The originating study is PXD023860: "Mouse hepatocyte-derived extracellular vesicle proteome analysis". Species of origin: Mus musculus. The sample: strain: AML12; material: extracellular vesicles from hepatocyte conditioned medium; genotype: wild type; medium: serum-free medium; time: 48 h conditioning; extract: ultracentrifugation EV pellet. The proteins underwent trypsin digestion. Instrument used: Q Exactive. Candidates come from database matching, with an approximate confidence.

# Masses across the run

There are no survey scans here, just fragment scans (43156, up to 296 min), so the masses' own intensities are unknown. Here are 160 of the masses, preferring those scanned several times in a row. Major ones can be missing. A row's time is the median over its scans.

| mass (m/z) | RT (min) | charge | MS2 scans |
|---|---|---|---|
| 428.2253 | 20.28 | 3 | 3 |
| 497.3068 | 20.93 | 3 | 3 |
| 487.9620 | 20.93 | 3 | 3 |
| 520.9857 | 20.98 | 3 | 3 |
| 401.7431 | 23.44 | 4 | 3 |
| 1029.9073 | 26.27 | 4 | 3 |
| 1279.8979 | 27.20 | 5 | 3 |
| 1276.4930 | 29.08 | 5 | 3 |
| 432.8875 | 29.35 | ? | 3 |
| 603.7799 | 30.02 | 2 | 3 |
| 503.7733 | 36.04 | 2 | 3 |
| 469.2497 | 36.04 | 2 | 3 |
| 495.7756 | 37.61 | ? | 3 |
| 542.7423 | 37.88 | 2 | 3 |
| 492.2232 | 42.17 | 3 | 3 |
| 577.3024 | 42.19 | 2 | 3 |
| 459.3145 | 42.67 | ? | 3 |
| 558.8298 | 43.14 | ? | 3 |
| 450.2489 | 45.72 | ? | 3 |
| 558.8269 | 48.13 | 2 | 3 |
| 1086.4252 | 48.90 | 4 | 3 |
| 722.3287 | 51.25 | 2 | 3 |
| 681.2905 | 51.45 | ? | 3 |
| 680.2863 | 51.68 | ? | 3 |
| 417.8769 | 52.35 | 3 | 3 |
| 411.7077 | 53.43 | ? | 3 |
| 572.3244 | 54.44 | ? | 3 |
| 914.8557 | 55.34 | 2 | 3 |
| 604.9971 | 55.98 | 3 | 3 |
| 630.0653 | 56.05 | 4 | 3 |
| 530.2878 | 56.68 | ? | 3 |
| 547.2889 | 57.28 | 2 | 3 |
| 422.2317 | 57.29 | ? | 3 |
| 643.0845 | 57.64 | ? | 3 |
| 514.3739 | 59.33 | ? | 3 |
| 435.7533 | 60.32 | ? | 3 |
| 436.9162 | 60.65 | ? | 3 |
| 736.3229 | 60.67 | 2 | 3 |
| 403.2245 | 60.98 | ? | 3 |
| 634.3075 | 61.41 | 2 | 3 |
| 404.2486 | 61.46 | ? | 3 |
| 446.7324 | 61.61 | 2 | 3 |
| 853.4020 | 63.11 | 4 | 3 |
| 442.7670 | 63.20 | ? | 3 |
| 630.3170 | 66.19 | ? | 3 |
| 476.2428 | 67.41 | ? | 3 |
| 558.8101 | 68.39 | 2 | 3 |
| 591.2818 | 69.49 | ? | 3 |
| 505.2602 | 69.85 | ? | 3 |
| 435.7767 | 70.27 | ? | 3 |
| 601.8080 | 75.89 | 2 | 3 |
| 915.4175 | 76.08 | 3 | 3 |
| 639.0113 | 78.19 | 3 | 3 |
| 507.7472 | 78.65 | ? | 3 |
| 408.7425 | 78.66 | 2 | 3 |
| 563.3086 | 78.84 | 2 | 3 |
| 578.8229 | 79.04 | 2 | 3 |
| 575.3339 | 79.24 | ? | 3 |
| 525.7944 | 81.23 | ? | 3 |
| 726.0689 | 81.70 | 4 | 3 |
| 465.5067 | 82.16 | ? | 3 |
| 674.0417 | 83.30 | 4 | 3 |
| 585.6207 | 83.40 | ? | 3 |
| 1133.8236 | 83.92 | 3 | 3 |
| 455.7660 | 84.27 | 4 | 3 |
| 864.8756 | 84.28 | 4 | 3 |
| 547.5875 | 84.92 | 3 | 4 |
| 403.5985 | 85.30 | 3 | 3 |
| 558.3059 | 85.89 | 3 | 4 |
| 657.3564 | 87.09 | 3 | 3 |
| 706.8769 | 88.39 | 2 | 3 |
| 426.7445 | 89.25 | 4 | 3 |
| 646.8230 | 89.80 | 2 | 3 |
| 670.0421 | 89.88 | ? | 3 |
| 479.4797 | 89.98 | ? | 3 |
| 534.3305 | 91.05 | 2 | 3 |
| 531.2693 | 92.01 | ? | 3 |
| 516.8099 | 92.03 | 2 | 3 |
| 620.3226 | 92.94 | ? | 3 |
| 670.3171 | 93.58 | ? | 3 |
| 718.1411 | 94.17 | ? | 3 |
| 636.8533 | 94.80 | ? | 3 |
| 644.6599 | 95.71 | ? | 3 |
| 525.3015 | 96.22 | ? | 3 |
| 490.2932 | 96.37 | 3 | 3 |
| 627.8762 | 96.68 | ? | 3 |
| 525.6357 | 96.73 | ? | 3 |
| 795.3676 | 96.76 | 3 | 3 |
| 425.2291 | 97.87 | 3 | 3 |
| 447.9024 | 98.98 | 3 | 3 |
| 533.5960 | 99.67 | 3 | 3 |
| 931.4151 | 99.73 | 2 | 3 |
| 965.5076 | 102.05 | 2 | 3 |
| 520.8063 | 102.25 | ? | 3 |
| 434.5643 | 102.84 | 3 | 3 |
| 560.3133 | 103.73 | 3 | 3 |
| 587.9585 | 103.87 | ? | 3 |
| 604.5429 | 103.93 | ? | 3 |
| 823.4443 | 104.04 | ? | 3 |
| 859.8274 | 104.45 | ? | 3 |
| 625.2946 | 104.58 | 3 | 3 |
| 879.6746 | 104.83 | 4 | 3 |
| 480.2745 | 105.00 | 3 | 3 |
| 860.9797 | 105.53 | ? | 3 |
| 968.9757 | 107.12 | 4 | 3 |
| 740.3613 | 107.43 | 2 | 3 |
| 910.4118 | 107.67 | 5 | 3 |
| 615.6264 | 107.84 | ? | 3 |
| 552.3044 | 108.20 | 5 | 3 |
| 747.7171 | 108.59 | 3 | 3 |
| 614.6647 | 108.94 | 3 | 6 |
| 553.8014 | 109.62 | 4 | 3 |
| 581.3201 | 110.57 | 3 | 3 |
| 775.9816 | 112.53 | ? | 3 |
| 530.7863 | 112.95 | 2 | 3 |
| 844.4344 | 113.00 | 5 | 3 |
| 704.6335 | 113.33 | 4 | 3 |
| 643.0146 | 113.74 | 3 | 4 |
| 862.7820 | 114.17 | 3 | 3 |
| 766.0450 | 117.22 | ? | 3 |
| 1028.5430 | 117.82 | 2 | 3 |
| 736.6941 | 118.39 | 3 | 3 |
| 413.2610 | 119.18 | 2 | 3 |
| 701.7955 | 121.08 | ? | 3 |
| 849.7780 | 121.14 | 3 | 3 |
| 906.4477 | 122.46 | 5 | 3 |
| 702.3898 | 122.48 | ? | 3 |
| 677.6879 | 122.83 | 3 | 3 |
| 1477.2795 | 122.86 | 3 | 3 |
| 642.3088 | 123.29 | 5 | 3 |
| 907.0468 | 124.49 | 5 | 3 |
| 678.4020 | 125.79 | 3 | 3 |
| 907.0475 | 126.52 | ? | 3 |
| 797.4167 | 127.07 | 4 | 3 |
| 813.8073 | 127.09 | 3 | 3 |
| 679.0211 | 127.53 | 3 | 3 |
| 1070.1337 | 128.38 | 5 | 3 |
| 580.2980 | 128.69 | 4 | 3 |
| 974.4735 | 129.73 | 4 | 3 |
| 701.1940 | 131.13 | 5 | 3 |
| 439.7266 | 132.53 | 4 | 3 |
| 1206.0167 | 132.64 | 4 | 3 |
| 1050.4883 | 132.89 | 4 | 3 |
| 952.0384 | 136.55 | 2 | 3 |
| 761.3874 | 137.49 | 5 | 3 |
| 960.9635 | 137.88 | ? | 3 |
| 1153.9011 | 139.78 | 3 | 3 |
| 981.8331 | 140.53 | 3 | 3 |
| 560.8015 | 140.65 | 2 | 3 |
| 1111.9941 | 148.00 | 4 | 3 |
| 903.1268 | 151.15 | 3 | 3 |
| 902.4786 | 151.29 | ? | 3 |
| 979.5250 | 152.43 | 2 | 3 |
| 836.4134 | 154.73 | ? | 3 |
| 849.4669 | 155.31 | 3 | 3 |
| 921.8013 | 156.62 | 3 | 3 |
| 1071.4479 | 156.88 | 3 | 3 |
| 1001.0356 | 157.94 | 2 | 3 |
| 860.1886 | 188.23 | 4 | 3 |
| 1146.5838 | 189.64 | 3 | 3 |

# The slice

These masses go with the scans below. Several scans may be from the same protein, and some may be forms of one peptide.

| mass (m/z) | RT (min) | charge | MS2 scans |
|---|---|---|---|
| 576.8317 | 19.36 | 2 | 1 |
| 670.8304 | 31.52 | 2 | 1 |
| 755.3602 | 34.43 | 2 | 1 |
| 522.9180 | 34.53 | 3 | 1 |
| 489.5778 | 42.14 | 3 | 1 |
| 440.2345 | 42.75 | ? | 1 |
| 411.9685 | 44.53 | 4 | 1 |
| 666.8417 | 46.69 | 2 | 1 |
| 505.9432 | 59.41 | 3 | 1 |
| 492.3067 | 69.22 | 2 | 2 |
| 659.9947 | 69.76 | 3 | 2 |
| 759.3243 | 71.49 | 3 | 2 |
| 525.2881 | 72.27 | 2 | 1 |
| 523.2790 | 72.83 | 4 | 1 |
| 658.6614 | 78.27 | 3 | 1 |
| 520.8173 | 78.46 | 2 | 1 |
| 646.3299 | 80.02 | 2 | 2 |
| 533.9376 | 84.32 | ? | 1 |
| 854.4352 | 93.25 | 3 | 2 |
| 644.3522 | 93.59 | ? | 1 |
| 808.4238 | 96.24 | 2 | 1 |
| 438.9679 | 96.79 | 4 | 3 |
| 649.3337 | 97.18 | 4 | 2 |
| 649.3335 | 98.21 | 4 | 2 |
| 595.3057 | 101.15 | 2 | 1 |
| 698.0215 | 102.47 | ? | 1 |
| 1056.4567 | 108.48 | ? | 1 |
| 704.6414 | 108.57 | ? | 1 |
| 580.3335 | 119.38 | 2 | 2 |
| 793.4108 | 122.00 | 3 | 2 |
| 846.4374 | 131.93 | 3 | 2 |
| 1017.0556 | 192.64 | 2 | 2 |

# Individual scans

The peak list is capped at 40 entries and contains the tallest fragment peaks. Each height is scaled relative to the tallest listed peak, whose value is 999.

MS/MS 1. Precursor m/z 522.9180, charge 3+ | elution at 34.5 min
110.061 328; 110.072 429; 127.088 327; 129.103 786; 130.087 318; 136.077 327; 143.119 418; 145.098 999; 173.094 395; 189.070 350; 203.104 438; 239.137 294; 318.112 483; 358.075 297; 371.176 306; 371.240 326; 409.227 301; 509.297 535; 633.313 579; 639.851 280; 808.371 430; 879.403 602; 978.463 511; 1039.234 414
Proposed peptide: ATEGMVVADK(cam)NC(cam)SK
Reliability: 0.30
Alternative assignments: ATEGMVVAD(cam)KNC(cam)SK, probability 0.05
The peaks do not settle the modification site.
From: Proteasome subunit beta type-7 (Psmb7, P70195), if the peptide is right
Peak identities (first sequence):
129.10  y1-H2O
130.09  y1-NH3
145.10  a2
173.09  b2
318.11  internal EGM
633.31  y11(2+)
808.37  y6
879.40  y7
978.46  y8

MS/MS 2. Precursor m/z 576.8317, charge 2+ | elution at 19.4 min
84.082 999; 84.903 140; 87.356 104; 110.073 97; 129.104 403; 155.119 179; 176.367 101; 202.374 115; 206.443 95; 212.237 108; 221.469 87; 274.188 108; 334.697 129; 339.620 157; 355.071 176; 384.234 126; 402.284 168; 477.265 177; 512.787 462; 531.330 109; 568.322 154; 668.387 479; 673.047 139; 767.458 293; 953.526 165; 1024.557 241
Proposed peptide: KAADVHEVRK
Reliability: 0.99
From: Pyruvate kinase PKM (Pkm, P52480)
Peak identities:
84.08  Imm-K-NH3
110.07  Imm-H
129.10  y1-H2O
334.70  y5(2+)
384.23  y6(2+)
402.28  y3
477.27  y8(2+)
512.79  y9(2+)
531.33  y4
568.32  precursor-NH3(2+)
668.39  y5
767.46  y6
953.53  y8
1024.56  y9

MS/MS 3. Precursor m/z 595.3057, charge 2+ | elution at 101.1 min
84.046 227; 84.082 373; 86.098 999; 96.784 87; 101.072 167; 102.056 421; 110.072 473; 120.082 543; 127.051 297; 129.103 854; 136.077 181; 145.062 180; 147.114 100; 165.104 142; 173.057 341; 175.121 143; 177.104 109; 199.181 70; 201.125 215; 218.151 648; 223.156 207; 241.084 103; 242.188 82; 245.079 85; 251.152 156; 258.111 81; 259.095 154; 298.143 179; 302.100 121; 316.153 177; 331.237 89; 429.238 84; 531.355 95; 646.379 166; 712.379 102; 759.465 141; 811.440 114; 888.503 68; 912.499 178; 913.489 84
Proposed peptide: GDEELDSLIKA
Reliability: 0.99
From: Histone H2A.Z (H2az1, P0C0S6) (or a close relative)
Peak identities:
84.05  Imm-E-H2O
84.08  Imm-K-NH3
86.10  Imm-L/I
102.06  Imm-E
145.06  a2
173.06  b2
201.13  y2-NH3
218.15  y2
298.14  internal LDS-H2O
302.10  b3
316.15  internal LDS
331.24  y3
429.24  internal LDSL
531.36  y5
646.38  y6
759.47  y7
888.50  y8

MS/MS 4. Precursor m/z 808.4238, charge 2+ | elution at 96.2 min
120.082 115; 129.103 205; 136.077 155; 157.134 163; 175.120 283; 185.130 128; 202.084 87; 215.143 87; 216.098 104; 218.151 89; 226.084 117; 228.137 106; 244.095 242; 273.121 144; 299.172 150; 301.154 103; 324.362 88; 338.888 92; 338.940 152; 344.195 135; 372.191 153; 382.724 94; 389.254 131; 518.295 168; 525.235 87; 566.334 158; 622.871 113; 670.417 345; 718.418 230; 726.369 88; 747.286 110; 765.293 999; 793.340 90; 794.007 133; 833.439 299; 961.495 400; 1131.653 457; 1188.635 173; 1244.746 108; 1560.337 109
Proposed peptide: ALNENLQDTVETIR
Reliability: 0.99
From: Protein mono-ADP-ribosyltransferase PARP4 (Parp4, E9PYK3)
Peak identities:
157.13  a2
175.12  y1
185.13  b2
299.17  b3
389.25  y3
518.30  y4
525.24  b5-NH3
718.42  y6
833.44  y7
961.50  y8
1188.64  y10

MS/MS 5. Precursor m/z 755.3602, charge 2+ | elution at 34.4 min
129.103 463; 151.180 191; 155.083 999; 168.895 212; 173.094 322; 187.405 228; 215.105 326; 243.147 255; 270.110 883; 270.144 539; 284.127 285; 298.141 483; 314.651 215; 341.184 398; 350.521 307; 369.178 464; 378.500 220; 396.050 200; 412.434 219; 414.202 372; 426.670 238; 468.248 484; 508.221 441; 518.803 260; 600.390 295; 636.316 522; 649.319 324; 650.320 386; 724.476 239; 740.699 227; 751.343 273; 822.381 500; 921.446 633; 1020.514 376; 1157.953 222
Proposed peptide: ATEGMVVADKNC(cam)SK
Reliability: 0.99
From: Proteasome subunit beta type-7 (Psmb7, P70195)
Peak identities:
129.10  y1-H2O
155.08  b2-H2O
173.09  b2
284.13  b3-H2O
508.22  y4
636.32  y5
751.34  y6
822.38  y7
921.45  y8
1020.51  y9

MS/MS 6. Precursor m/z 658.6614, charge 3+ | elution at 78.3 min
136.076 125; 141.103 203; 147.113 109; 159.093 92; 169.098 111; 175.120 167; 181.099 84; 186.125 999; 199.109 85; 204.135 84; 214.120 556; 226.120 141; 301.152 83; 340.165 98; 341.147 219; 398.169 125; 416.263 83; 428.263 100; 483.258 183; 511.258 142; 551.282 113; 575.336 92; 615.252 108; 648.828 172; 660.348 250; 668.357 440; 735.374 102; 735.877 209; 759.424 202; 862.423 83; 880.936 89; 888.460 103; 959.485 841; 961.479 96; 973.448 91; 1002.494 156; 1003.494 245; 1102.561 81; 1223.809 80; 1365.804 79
Proposed peptide: (cam)-GVSGFPGADGIPGHPGQGGPR
Reliability: 0.40
From: Collagen alpha-2(IV) chain (Col4a2, P08122), if the peptide is right
Peak identities:
175.12  y1
186.13  a2
214.12  b2
226.12  internal PGA
301.15  b3
340.17  b4-H2O
341.15  internal PGAD
398.17  internal PGADG
511.26  internal PGADGI
668.36  y7
735.37  y16(2+)
862.42  y9
880.94  y19(2+)
959.49  y10

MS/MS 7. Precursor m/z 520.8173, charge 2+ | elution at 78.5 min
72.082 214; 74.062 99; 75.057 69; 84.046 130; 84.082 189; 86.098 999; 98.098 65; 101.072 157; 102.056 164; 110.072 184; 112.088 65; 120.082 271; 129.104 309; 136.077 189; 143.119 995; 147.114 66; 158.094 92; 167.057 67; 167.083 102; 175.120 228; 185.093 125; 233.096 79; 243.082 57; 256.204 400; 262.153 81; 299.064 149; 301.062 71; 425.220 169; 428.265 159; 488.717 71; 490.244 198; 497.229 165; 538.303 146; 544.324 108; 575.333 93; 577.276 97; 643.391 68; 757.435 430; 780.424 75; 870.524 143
Proposed peptide: (cam)-ILNVAQGIR
Reliability: 0.85
From: Collagen alpha-1(XVIII) chain (Col18a1, P39061)
Peak identities:
72.08  Imm-V
84.05  Imm-Q-NH3
86.10  Imm-L/I
101.07  Imm-Q
112.09  Imm-R-NH3
143.12  a1
158.09  y1-NH3
175.12  y1
256.20  a2
544.32  y5
643.39  y6
757.44  y7
870.52  y8

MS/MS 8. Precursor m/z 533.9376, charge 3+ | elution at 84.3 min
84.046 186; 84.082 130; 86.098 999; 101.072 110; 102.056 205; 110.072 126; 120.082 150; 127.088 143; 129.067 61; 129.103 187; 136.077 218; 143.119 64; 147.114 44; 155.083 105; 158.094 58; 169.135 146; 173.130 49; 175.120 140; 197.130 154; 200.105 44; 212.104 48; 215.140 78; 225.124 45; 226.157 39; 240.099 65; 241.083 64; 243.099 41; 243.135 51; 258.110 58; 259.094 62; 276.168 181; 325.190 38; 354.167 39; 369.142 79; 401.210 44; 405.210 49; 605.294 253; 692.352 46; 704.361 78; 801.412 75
Proposed peptide: ELEEQLGPVAEETR
Reliability: 0.99
From: Apolipoprotein E (Apoe, P08226)
Peak identities:
84.05  Imm-E-H2O
86.10  Imm-L/I
101.07  Imm-Q
102.06  a1
127.09  internal GP-CO
155.08  internal GP
158.09  y1-NH3
169.14  internal PV-CO
175.12  y1
197.13  internal PV
215.14  a2
225.12  b2-H2O
240.10  internal EQ-H2O
241.08  internal EE-H2O
243.14  b2
258.11  internal EQ
259.09  internal EE
276.17  y2
325.19  internal GPVA
354.17  b3-H2O
401.21  y7(2+)
405.21  y3
605.29  y5
704.36  y6
801.41  y7

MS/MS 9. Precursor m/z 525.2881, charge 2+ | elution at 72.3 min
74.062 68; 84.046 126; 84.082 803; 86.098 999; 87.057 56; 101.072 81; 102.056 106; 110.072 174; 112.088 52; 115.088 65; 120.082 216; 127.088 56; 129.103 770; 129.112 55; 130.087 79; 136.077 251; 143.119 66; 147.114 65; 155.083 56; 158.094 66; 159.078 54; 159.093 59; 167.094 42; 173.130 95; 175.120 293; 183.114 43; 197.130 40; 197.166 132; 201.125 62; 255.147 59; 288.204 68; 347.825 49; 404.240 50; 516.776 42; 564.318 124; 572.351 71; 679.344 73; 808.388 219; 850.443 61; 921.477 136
Proposed peptide: KIEDFLER
Reliability: 0.99
From: Small ribosomal subunit protein uS4 (Rps9, Q6ZWN5)
Peak identities:
84.05  Imm-E-H2O
84.08  Imm-K-NH3
86.10  Imm-L/I
102.06  Imm-E
112.09  Imm-R-NH3
120.08  Imm-F
158.09  y1-NH3
175.12  y1
516.78  precursor-NH3(2+)
564.32  y4
679.34  y5
808.39  y6
921.48  y7

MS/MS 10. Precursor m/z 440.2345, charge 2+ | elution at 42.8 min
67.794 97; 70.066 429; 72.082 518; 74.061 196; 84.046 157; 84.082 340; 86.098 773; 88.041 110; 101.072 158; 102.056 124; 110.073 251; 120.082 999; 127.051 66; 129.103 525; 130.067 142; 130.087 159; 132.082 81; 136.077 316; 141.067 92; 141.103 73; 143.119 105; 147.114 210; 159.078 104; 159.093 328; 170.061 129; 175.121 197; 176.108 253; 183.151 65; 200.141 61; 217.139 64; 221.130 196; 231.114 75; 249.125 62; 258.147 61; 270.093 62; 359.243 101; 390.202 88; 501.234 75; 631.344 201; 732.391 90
Proposed peptide: FTLQNEK
Reliability: 0.80
From: Phospholipid scramblase 1 (Plscr1, Q9JJ00), if the peptide is right
Peak identities:
74.06  Imm-T
84.05  Imm-E-H2O
84.08  Imm-K-NH3
86.10  Imm-L/I
101.07  Imm-Q
102.06  Imm-E
120.08  Imm-F
129.10  y1-H2O
130.09  y1-NH3
147.11  y1
221.13  a2
231.11  b2-H2O
249.13  b2
258.15  y2-H2O
390.20  y3
501.23  y4-NH3
631.34  y5
732.39  y6

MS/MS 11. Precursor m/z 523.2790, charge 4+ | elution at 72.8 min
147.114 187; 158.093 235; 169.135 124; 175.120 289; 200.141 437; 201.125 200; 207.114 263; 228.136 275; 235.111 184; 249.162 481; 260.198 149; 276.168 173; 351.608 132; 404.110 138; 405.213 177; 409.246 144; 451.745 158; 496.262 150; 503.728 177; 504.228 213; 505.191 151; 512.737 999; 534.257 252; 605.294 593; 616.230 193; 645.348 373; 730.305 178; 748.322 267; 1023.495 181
Relative to scan 8, this peptide measures about 490.30 Da heavier. The peaks in common include that scan's y1, y2, y3 and y5.
Proposed peptide: AYKKELEEQLGPVAEETR
Reliability: 0.90
From: Apolipoprotein E (Apoe, P08226)
Peak identities:
158.09  y1-NH3
175.12  y1
207.11  a2
235.11  b2
276.17  y2
405.21  y3
496.26  b8(2+)
534.26  y4
605.29  y5
645.35  b11(2+)

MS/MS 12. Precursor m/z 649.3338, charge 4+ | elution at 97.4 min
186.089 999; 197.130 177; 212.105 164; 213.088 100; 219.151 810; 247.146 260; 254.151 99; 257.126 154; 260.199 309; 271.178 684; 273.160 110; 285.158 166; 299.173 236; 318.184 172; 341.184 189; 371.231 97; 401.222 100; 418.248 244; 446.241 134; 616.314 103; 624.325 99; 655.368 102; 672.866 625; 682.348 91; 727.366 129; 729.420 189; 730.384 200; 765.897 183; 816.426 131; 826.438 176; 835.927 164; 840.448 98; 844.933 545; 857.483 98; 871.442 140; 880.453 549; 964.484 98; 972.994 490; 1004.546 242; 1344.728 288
Proposed peptide: unassigned

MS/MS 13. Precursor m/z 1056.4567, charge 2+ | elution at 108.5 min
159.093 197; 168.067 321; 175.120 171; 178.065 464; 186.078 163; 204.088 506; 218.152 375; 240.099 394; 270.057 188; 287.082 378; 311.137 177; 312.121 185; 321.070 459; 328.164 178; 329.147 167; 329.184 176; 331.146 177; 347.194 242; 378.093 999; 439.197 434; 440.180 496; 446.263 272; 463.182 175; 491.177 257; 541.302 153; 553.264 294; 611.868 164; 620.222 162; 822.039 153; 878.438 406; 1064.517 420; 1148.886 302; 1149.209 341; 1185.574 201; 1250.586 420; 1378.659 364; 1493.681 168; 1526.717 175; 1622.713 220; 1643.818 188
Proposed peptide: C(cam)C(cam)GLENGAADWGNNFVEAK
Reliability: 0.99
From: Tetraspanin-8 (Tspan8, Q8R3G9)
Peak identities:
159.09  Imm-W
218.15  y2
321.07  b2
329.18  y3-H2O
331.15  internal C(cam)GL
347.19  y3
378.09  b3
446.26  y4
463.18  a4
491.18  b4
620.22  b5
878.44  y8
1064.52  y9
1250.59  y11
1378.66  y13

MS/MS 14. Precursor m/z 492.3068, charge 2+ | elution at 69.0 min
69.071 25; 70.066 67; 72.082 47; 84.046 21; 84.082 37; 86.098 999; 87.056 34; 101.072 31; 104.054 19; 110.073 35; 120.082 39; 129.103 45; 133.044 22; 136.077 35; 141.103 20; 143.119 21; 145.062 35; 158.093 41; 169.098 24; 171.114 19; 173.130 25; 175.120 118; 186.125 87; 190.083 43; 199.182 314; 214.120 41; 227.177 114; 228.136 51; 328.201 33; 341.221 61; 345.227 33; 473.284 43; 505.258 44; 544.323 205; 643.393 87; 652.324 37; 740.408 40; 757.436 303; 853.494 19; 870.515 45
Compared with scan 7, the neutral mass is about 57.02 Da lighter. Shared peaks include scan 7's y1, y5, y6, y7 and y8.
Proposed peptide: ILNVAQGIR
Reliability: 0.99
From: Collagen alpha-1(XVIII) chain (Col18a1, P39061)
Peak identities:
72.08  Imm-V
84.05  Imm-Q-NH3
86.10  Imm-L/I
87.06  Imm-N
101.07  Imm-Q
143.12  internal VA-CO
158.09  y1-NH3
171.11  internal VA
175.12  y1
186.13  internal NV-CO
199.18  a2
214.12  internal NV
227.18  b2
228.14  internal LN
328.20  y3-NH3
341.22  b3
345.23  y3
473.28  y4
544.32  y5
643.39  y6
740.41  y7-NH3
757.44  y7
853.49  y8-NH3
870.52  y8

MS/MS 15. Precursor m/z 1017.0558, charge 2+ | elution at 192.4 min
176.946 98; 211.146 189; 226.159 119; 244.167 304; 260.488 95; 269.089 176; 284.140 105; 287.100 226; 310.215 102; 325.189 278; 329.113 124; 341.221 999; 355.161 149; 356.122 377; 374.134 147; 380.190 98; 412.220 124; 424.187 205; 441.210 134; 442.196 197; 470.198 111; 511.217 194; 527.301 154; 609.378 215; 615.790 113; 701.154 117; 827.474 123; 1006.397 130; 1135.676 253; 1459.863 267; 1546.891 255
Proposed peptide: DGNSLSPLNPLVWLWPPK
Reliability: 0.90
From: Collagen alpha-1(XVIII) chain (Col18a1, P39061)
Peak identities:
211.15  internal PL
244.17  y2
269.09  b3-H2O
284.14  internal WP
287.10  b3
310.22  internal PLV
325.19  internal PLN
341.22  y3
356.12  b4-H2O
374.13  b4
412.22  internal SPLN
527.30  y4
609.38  internal PLVWL
1135.68  y9
1459.86  y12
1546.89  y13

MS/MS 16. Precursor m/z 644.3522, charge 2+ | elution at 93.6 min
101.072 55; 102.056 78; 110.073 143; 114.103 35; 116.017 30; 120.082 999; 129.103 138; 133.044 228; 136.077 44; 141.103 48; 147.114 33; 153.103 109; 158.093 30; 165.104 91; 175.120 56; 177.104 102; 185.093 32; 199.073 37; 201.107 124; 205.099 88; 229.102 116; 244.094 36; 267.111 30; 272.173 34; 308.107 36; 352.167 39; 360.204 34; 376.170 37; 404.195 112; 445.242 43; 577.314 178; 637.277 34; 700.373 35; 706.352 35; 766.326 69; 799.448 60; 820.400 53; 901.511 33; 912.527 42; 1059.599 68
Proposed peptide: PMFIVNTNVPR
Reliability: 0.99
From: Macrophage migration inhibitory factor (Mif, P34884)
Peak identities:
120.08  Imm-F
158.09  y1-NH3
175.12  y1
201.11  a2
229.10  b2
272.17  y2
376.17  b3
700.37  y6
799.45  y7
912.53  y8
1059.60  y9

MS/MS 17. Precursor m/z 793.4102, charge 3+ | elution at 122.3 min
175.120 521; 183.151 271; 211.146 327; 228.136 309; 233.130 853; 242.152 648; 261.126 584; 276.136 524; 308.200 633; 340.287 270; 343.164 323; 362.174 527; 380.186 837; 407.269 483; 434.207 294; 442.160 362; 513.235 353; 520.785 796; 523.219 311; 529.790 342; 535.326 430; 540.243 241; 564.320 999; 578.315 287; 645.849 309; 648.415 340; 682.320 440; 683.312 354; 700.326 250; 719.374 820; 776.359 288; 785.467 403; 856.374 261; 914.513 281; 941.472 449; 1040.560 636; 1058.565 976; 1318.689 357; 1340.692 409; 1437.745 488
Proposed peptide: GTGNEVAALQPPLVQLHEGSPYT
Reliability: 0.60
From: Collagen alpha-1(XVIII) chain (Col18a1, P39061), if the peptide is right
Peak identities:
242.15  internal VAA
308.20  internal PPL
343.16  internal NEV
362.17  y3-H2O
380.19  y3
407.27  internal PPLV
442.16  b5-NH3
535.33  internal PPLVQ
540.24  b6-H2O
648.42  internal PPLVQL
682.32  b8-H2O
700.33  b8
719.37  y13(2+)
941.47  b10
1340.69  y12
1437.75  y13

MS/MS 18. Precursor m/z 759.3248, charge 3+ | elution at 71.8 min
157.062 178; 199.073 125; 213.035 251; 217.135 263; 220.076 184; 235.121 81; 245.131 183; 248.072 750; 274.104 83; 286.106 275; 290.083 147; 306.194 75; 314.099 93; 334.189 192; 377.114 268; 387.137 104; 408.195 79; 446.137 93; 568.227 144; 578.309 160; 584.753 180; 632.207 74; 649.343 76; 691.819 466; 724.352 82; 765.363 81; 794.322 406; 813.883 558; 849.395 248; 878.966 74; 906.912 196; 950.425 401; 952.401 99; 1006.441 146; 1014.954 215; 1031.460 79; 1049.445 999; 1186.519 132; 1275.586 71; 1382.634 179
Proposed peptide: SC(cam)ESDAPFPVHPGTPEC(cam)C(cam)TK
Reliability: 0.99
From: Vitamin D-binding protein (Gc, P21614)
Peak identities:
217.14  internal PF-CO
220.08  a2
235.12  internal HP
245.13  internal PF
248.07  b2
274.10  internal SDA
290.08  internal C(cam)E
334.19  internal PVH
377.11  b3
387.14  internal PEC(cam)
408.20  y3
446.14  b4-H2O
568.23  y4
584.75  y10-H2O(2+)
632.21  b6-H2O
691.82  y12(2+)
765.36  y13(2+)
794.32  y6
813.88  y14(2+)
849.40  y15(2+)
906.91  y16(2+)
950.43  y17(2+)
952.40  y8
1006.44  y18-NH3(2+)
1014.95  y18(2+)
1049.45  y9
1186.52  y10
1382.63  y12

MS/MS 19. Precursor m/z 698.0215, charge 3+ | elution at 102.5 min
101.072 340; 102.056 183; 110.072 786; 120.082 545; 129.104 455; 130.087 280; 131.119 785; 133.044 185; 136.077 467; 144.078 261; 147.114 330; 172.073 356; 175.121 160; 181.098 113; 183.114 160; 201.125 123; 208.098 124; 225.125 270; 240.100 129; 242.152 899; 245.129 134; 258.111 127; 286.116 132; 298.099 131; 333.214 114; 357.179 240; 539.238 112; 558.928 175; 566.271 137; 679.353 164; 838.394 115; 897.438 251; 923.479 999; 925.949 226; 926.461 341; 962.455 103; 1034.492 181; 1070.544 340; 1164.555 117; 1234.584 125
Proposed peptide: LQVEQFLAEHGSEYQSVK
Reliability: 0.90
From: Procollagen-lysine,2-oxoglutarate 5-dioxygenase 1 (Plod1, Q9R0E2)
Peak identities:
101.07  Imm-Q
102.06  Imm-E
110.07  Imm-H
120.08  Imm-F
129.10  y1-H2O
130.09  y1-NH3
136.08  Imm-Y
147.11  y1
225.13  b2-NH3
242.15  b2
333.21  y3
357.18  internal QVE
897.44  y8
925.95  y16(2+)
1034.49  y9
1234.58  y11

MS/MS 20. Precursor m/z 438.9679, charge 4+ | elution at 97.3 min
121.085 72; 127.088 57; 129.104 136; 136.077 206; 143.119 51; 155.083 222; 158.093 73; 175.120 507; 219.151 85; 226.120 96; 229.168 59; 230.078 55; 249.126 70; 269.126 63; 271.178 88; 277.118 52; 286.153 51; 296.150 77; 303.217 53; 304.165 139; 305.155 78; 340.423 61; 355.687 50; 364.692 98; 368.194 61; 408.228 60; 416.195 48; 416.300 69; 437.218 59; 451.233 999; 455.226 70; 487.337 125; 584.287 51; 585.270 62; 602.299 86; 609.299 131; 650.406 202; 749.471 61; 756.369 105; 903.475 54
Proposed peptide: KLWDDEGVKAC(cam)FER
Reliability: 0.90
From: Guanine nucleotide-binding protein G(olf) subunit alpha (Gnal, Q8CGK7)
Peak identities:
158.09  y1-NH3
175.12  y1
226.12  y3(2+)
249.13  internal FE-CO
277.12  internal FE
286.15  y2-H2O
304.17  y2
451.23  y3

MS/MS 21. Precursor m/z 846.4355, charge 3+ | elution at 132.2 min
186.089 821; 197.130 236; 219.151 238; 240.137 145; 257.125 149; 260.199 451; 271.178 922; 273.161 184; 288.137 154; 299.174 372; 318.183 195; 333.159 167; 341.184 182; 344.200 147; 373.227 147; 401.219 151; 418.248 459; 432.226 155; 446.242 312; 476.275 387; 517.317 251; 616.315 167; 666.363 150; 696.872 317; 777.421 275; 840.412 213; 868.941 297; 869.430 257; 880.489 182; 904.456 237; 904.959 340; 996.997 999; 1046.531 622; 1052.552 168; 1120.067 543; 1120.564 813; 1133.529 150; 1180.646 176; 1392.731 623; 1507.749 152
Proposed peptide: GAGLFVGQAGTADPDKFQGMISELK
Reliability: 0.99
From: Collagen alpha-1(XVIII) chain (Col18a1, P39061)
Peak identities:
186.09  b3
257.13  internal GQA
260.20  y2
271.18  a4
299.17  b4
318.18  internal GLF
333.16  internal FQG
341.18  internal PDK
418.25  a5
432.23  internal FVGQ
446.24  b5
476.28  y4
616.32  internal PDKFQ
696.87  y12(2+)
777.42  y7
868.94  y16(2+)
904.46  y17(2+)
904.96  y17(2+) M+1
997.00  y19(2+)
1046.53  y20(2+)
1052.55  y9
1120.07  y21(2+)
1120.56  y21(2+) M+1
1180.65  y10
1392.73  y12
1507.75  y13

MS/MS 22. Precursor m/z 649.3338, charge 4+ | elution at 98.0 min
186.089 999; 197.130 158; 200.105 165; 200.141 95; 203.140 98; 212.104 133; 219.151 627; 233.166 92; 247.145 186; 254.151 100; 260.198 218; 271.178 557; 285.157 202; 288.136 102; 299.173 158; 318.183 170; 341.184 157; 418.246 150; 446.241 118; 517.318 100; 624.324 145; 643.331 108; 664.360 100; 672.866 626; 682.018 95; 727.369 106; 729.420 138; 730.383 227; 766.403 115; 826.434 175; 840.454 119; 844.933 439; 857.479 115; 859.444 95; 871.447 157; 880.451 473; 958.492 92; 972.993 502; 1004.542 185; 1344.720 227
Proposed peptide: not identified

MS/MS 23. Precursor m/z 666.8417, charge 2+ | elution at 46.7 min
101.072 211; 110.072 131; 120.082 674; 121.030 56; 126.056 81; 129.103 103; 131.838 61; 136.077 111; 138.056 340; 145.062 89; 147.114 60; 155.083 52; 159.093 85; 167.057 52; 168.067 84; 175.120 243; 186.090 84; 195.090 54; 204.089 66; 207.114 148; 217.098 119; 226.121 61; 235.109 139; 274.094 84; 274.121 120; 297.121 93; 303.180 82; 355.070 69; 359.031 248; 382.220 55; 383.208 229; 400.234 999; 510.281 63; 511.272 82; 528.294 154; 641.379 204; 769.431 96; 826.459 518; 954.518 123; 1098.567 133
Proposed peptide: FSGSQGQLQPGAR
Reliability: 0.99
From: Collagen alpha-1(XVIII) chain (Col18a1, P39061)
Peak identities:
101.07  Imm-Q
120.08  Imm-F
145.06  internal SG
155.08  internal PG
175.12  y1
186.09  internal QG
207.11  a2
217.10  b2-H2O
226.12  internal QP
235.11  b2
274.12  b3-H2O
303.18  y3
382.22  y4-H2O
383.21  y4-NH3
400.23  y4
511.27  y5-NH3
528.29  y5
641.38  y6
769.43  y7
826.46  y8
954.52  y9
1098.57  y11

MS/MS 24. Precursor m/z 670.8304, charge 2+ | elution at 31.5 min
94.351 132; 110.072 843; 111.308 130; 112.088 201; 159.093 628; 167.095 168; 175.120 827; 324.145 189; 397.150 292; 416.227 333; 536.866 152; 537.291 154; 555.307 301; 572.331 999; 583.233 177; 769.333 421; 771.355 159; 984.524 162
Proposed peptide: SVWHGSDPSGRR
Reliability: 0.60
From: Collagen alpha-1(XVIII) chain (Col18a1, P39061), if the peptide is right
Peak identities:
110.07  Imm-H
112.09  Imm-R-NH3
159.09  Imm-W
175.12  y1
324.15  internal WH
397.15  internal HGSD
555.31  y5-NH3
572.33  y5
769.33  b7

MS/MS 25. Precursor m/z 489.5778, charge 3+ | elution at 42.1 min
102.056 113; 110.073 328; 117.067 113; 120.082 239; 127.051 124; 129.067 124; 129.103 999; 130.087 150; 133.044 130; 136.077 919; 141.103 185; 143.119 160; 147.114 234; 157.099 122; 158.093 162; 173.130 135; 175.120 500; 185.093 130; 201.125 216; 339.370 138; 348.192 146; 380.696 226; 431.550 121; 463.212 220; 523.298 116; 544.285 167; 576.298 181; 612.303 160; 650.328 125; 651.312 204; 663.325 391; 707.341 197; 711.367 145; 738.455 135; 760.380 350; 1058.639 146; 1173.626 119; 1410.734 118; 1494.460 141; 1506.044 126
Proposed peptide: KTEGQYPSIC(cam)QR
Reliability: 0.90
From: Protein mono-ADP-ribosyltransferase PARP4 (Parp4, E9PYK3)
Peak identities:
102.06  Imm-E
133.04  Imm-C(cam)
136.08  Imm-Y
158.09  y1-NH3
175.12  y1
380.70  y6(2+)
463.21  y3
544.29  b5
576.30  y4
663.33  y5
707.34  b6
760.38  y6

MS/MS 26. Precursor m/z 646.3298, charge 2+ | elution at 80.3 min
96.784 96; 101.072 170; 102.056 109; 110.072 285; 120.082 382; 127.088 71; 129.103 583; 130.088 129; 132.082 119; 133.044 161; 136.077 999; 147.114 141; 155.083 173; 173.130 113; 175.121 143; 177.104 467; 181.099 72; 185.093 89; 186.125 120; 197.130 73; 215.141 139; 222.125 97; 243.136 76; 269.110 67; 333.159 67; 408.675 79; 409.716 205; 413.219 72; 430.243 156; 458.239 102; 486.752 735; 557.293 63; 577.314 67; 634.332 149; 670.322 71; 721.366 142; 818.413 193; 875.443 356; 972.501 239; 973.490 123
Proposed peptide: VGYPGPSGFPGTR
Reliability: 0.99
From: Collagen alpha-2(IV) chain (Col4a2, P08122)
Peak identities:
120.08  Imm-F
127.09  internal PG-CO
129.10  a2
136.08  Imm-Y
155.08  internal PG
175.12  y1
185.09  internal PS
409.72  y8(2+)
413.22  y4-NH3
430.24  y4
486.75  y10(2+)
577.31  y5
634.33  y6
721.37  y7
818.41  y8
875.44  y9
972.50  y10

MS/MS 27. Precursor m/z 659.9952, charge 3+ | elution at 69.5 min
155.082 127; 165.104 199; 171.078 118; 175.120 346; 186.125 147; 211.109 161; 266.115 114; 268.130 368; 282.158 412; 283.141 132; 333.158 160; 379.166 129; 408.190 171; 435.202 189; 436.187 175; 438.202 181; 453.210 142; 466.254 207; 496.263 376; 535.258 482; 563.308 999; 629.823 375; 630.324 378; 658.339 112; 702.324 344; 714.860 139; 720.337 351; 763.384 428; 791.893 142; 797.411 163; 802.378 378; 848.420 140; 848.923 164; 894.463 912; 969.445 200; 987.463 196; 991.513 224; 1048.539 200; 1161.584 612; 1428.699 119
Proposed peptide: QGPP(ox)GPP(ox)GPP(ox)GPPSFPGPHR
Reliability: 0.90
From: Collagen alpha-1(XVIII) chain (Col18a1, P39061)
Peak identities:
155.08  internal GP
171.08  internal P(ox)G
175.12  y1
211.11  internal PP(ox)
266.12  b3-NH3
268.13  internal GPP(ox)
282.16  y5(2+)
283.14  b3
379.17  b4-NH3
435.20  b5-H2O
436.19  b5-NH3
438.20  internal P(ox)GPP(ox)G
453.21  b5
466.25  y4
496.26  y9(2+)
535.26  internal PP(ox)GPP(ox)G
563.31  y5
629.82  y12(2+)
630.32  y12(2+) M+1
658.34  y13(2+)
702.32  b8-H2O
714.86  y14(2+)
720.34  b8
763.38  y15(2+)
791.89  y16(2+)
797.41  y7
848.42  y17(2+)
848.92  y17(2+) M+1
894.46  y8
969.45  b11-H2O
987.46  b11
991.51  y9
1048.54  y10
1161.58  y11
1428.70  y14

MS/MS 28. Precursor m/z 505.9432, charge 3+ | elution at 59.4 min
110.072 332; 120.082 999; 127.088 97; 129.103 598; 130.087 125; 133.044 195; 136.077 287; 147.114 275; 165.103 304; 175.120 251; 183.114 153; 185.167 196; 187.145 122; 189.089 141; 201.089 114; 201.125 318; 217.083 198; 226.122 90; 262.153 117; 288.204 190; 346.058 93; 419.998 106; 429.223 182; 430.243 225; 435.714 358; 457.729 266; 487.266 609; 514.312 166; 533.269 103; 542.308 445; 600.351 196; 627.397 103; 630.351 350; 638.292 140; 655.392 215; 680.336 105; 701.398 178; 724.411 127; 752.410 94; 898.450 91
Proposed peptide: RNTGIIC(cam)TIGPASR
Reliability: 0.99
From: Pyruvate kinase PKM (Pkm, P52480)
Peak identities:
133.04  Imm-C(cam)
175.12  y1
226.12  internal GPA
262.15  y2
429.22  b4
430.24  y4
487.27  y5
514.31  a5
542.31  b5
600.35  y6
627.40  a6
655.39  b6
701.40  y7

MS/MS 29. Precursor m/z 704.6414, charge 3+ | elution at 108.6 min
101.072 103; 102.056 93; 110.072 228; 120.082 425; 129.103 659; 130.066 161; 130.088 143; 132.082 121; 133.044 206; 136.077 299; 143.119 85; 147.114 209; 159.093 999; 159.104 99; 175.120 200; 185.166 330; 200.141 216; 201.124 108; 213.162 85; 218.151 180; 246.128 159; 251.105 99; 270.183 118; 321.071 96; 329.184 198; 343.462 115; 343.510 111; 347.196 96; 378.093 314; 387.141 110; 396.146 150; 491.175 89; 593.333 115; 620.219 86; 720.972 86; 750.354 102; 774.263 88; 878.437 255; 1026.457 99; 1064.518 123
The same neutral mass as scan 13, in a different charge state and at about the same time. Recurring here: that scan's b2, b3, b4, b5, y2, y3, y8 and y9.
Proposed peptide: C(cam)C(cam)GLENGAADWGNNFVEAK
Reliability: 0.99
From: Tetraspanin-8 (Tspan8, Q8R3G9)
Peak identities:
102.06  Imm-E
120.08  Imm-F
129.10  y1-H2O
130.09  y1-NH3
133.04  a1
147.11  y1
159.09  Imm-W
200.14  y2-H2O
201.12  y2-NH3
218.15  y2
321.07  b2
329.18  y3-H2O
347.20  y3
378.09  b3
491.18  b4
593.33  y5
620.22  b5
774.26  b7-NH3
878.44  y8
1064.52  y9

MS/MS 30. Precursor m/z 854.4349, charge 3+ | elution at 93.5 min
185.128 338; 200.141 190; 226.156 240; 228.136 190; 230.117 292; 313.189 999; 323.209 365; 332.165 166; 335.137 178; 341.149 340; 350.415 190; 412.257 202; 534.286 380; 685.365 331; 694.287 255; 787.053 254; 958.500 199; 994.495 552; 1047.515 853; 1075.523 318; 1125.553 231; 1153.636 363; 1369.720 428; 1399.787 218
Proposed peptide: AIQVYYNPDQPPKPGMIDSATQK
Reliability: 0.90
From: Fibrinogen gamma chain (Fgg, Q8VCM7)
Peak identities:
185.13  b2
200.14  internal QV-CO
226.16  internal PK
228.14  internal QV
313.19  b3
323.21  internal PPK
341.15  internal PDQ
412.26  b4
534.29  y5
685.37  y13(2+)
1047.52  y10
1075.52  y19(2+)
1369.72  y13

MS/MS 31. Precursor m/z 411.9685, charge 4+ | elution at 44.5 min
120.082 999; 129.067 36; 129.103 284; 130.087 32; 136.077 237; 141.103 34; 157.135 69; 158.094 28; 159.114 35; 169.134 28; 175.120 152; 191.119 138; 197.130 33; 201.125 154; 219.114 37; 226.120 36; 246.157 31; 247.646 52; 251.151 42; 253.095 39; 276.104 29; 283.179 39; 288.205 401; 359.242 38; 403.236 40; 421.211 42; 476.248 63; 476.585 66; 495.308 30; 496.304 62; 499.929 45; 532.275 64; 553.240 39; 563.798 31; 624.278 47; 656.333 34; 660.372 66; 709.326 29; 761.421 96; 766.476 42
Proposed peptide: FAGDKDHLTKEDLR
Reliability: 0.99
From: Protein S100-A10 (S100a10, P08207)
Peak identities:
120.08  Imm-F
129.07  internal AG
158.09  y1-NH3
175.12  y1
191.12  a2
219.11  b2
251.15  internal HL
253.10  internal DH
288.21  y2
403.24  y3
476.25  y12(3+)
476.59  y12(3+) M+1
499.93  y13(3+)
532.28  y4
563.80  y9(2+)
660.37  y5
761.42  y6

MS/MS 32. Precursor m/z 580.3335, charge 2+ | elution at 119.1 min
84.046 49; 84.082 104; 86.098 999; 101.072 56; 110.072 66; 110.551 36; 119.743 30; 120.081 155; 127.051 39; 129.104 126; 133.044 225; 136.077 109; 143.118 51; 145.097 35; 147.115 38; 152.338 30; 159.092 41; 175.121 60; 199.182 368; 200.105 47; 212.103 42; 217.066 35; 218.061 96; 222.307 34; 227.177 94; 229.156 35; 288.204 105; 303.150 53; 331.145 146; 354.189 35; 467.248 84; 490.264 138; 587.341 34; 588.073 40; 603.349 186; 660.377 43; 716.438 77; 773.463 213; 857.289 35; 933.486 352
Proposed peptide: LLC(cam)GLLSDRL
Reliability: 0.99
From: Macrophage migration inhibitory factor (Mif, P34884)
Peak identities:
86.10  Imm-L/I
133.04  Imm-C(cam)
199.18  a2
218.06  internal C(cam)G
227.18  b2
288.20  y2
331.15  internal LC(cam)G
467.25  y8(2+)
490.26  y4
603.35  y5
716.44  y6
773.46  y7
933.49  y8

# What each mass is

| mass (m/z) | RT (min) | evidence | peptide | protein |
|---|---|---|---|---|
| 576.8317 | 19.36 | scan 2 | KAADVHEVRK | Pkm |
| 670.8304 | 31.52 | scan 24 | SVWHGSDPSGRR (uncertain) | Col18a1, if the peptide is right |
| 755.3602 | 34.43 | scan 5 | ATEGMVVADKNC(cam)SK | Psmb7 |
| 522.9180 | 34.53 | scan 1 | ATEGMVVADK(cam)NC(cam)SK (only a guess) | Psmb7, if the peptide is right |
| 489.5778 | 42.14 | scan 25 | KTEGQYPSIC(cam)QR | Parp4 |
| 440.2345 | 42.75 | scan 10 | FTLQNEK (uncertain) | Plscr1, if the peptide is right |
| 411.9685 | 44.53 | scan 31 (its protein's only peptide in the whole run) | FAGDKDHLTKEDLR | S100a10 (rests on one peptide) |
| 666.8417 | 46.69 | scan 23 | FSGSQGQLQPGAR | Col18a1 |
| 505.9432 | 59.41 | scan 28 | RNTGIIC(cam)TIGPASR | Pkm |
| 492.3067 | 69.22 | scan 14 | ILNVAQGIR | Col18a1 |
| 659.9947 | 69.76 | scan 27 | QGPP(ox)GPP(ox)GPP(ox)GPPSFPGPHR | Col18a1 |
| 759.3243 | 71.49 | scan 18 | SC(cam)ESDAPFPVHPGTPEC(cam)C(cam)TK | Gc |
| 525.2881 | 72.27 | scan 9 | KIEDFLER | Rps9 |
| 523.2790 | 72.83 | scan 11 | AYKKELEEQLGPVAEETR | Apoe |
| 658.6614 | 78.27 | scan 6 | (cam)-GVSGFPGADGIPGHPGQGGPR (only a guess) | Col4a2, if the peptide is right |
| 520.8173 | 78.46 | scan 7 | (cam)-ILNVAQGIR | Col18a1 |
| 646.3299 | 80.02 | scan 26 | VGYPGPSGFPGTR | Col4a2 |
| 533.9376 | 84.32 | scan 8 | ELEEQLGPVAEETR | Apoe |
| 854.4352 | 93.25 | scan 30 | AIQVYYNPDQPPKPGMIDSATQK | Fgg |
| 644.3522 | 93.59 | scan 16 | PMFIVNTNVPR | Mif |
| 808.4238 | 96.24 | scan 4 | ALNENLQDTVETIR | Parp4 |
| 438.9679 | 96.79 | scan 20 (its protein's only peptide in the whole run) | KLWDDEGVKAC(cam)FER | Gnal (rests on one peptide) |
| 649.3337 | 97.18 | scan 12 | unassigned | - |
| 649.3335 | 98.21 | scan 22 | unassigned | - |
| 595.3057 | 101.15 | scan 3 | GDEELDSLIKA | H2az1 (or a close relative) |
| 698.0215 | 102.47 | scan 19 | LQVEQFLAEHGSEYQSVK | Plod1 |
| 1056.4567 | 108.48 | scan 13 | C(cam)C(cam)GLENGAADWGNNFVEAK | Tspan8 |
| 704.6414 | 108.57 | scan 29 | C(cam)C(cam)GLENGAADWGNNFVEAK | Tspan8 |
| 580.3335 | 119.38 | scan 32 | LLC(cam)GLLSDRL | Mif |
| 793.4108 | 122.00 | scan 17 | GTGNEVAALQPPLVQLHEGSPYT (uncertain) | Col18a1, if the peptide is right |
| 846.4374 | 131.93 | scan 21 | GAGLFVGQAGTADPDKFQGMISELK | Col18a1 |
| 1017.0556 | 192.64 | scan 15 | DGNSLSPLNPLVWLWPPK | Col18a1 |

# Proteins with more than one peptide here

- Scans 2 and 28: 2 peptides of Pyruvate kinase PKM (Pkm, P52480). These scans cover residues 43-56 and 247-256 of its 531 residues.
- Scans 4 and 25: 2 peptides of Protein mono-ADP-ribosyltransferase PARP4 (Parp4, E9PYK3). These scans cover residues 753-766 and 1924-1935 of its 1969 residues.
- Scans 7, 14, 15, 21, 23 and 27: 5 peptides of Collagen alpha-1(XVIII) chain (Col18a1, P39061). These scans cover residues 27-44, 138-146, 651-675, 1416-1435 and 1677-1689 of its 1774 residues. Scans 17 and 24 may belong here too.
- Scans 8 and 11: 2 peptides of Apolipoprotein E (Apoe, P08226). These scans cover residues 83-100 of its 311 residues.
- Scans 16 and 32: 2 peptides of Macrophage migration inhibitory factor (Mif, P34884). These scans cover residues 2-12 and 79-88 of its 115 residues.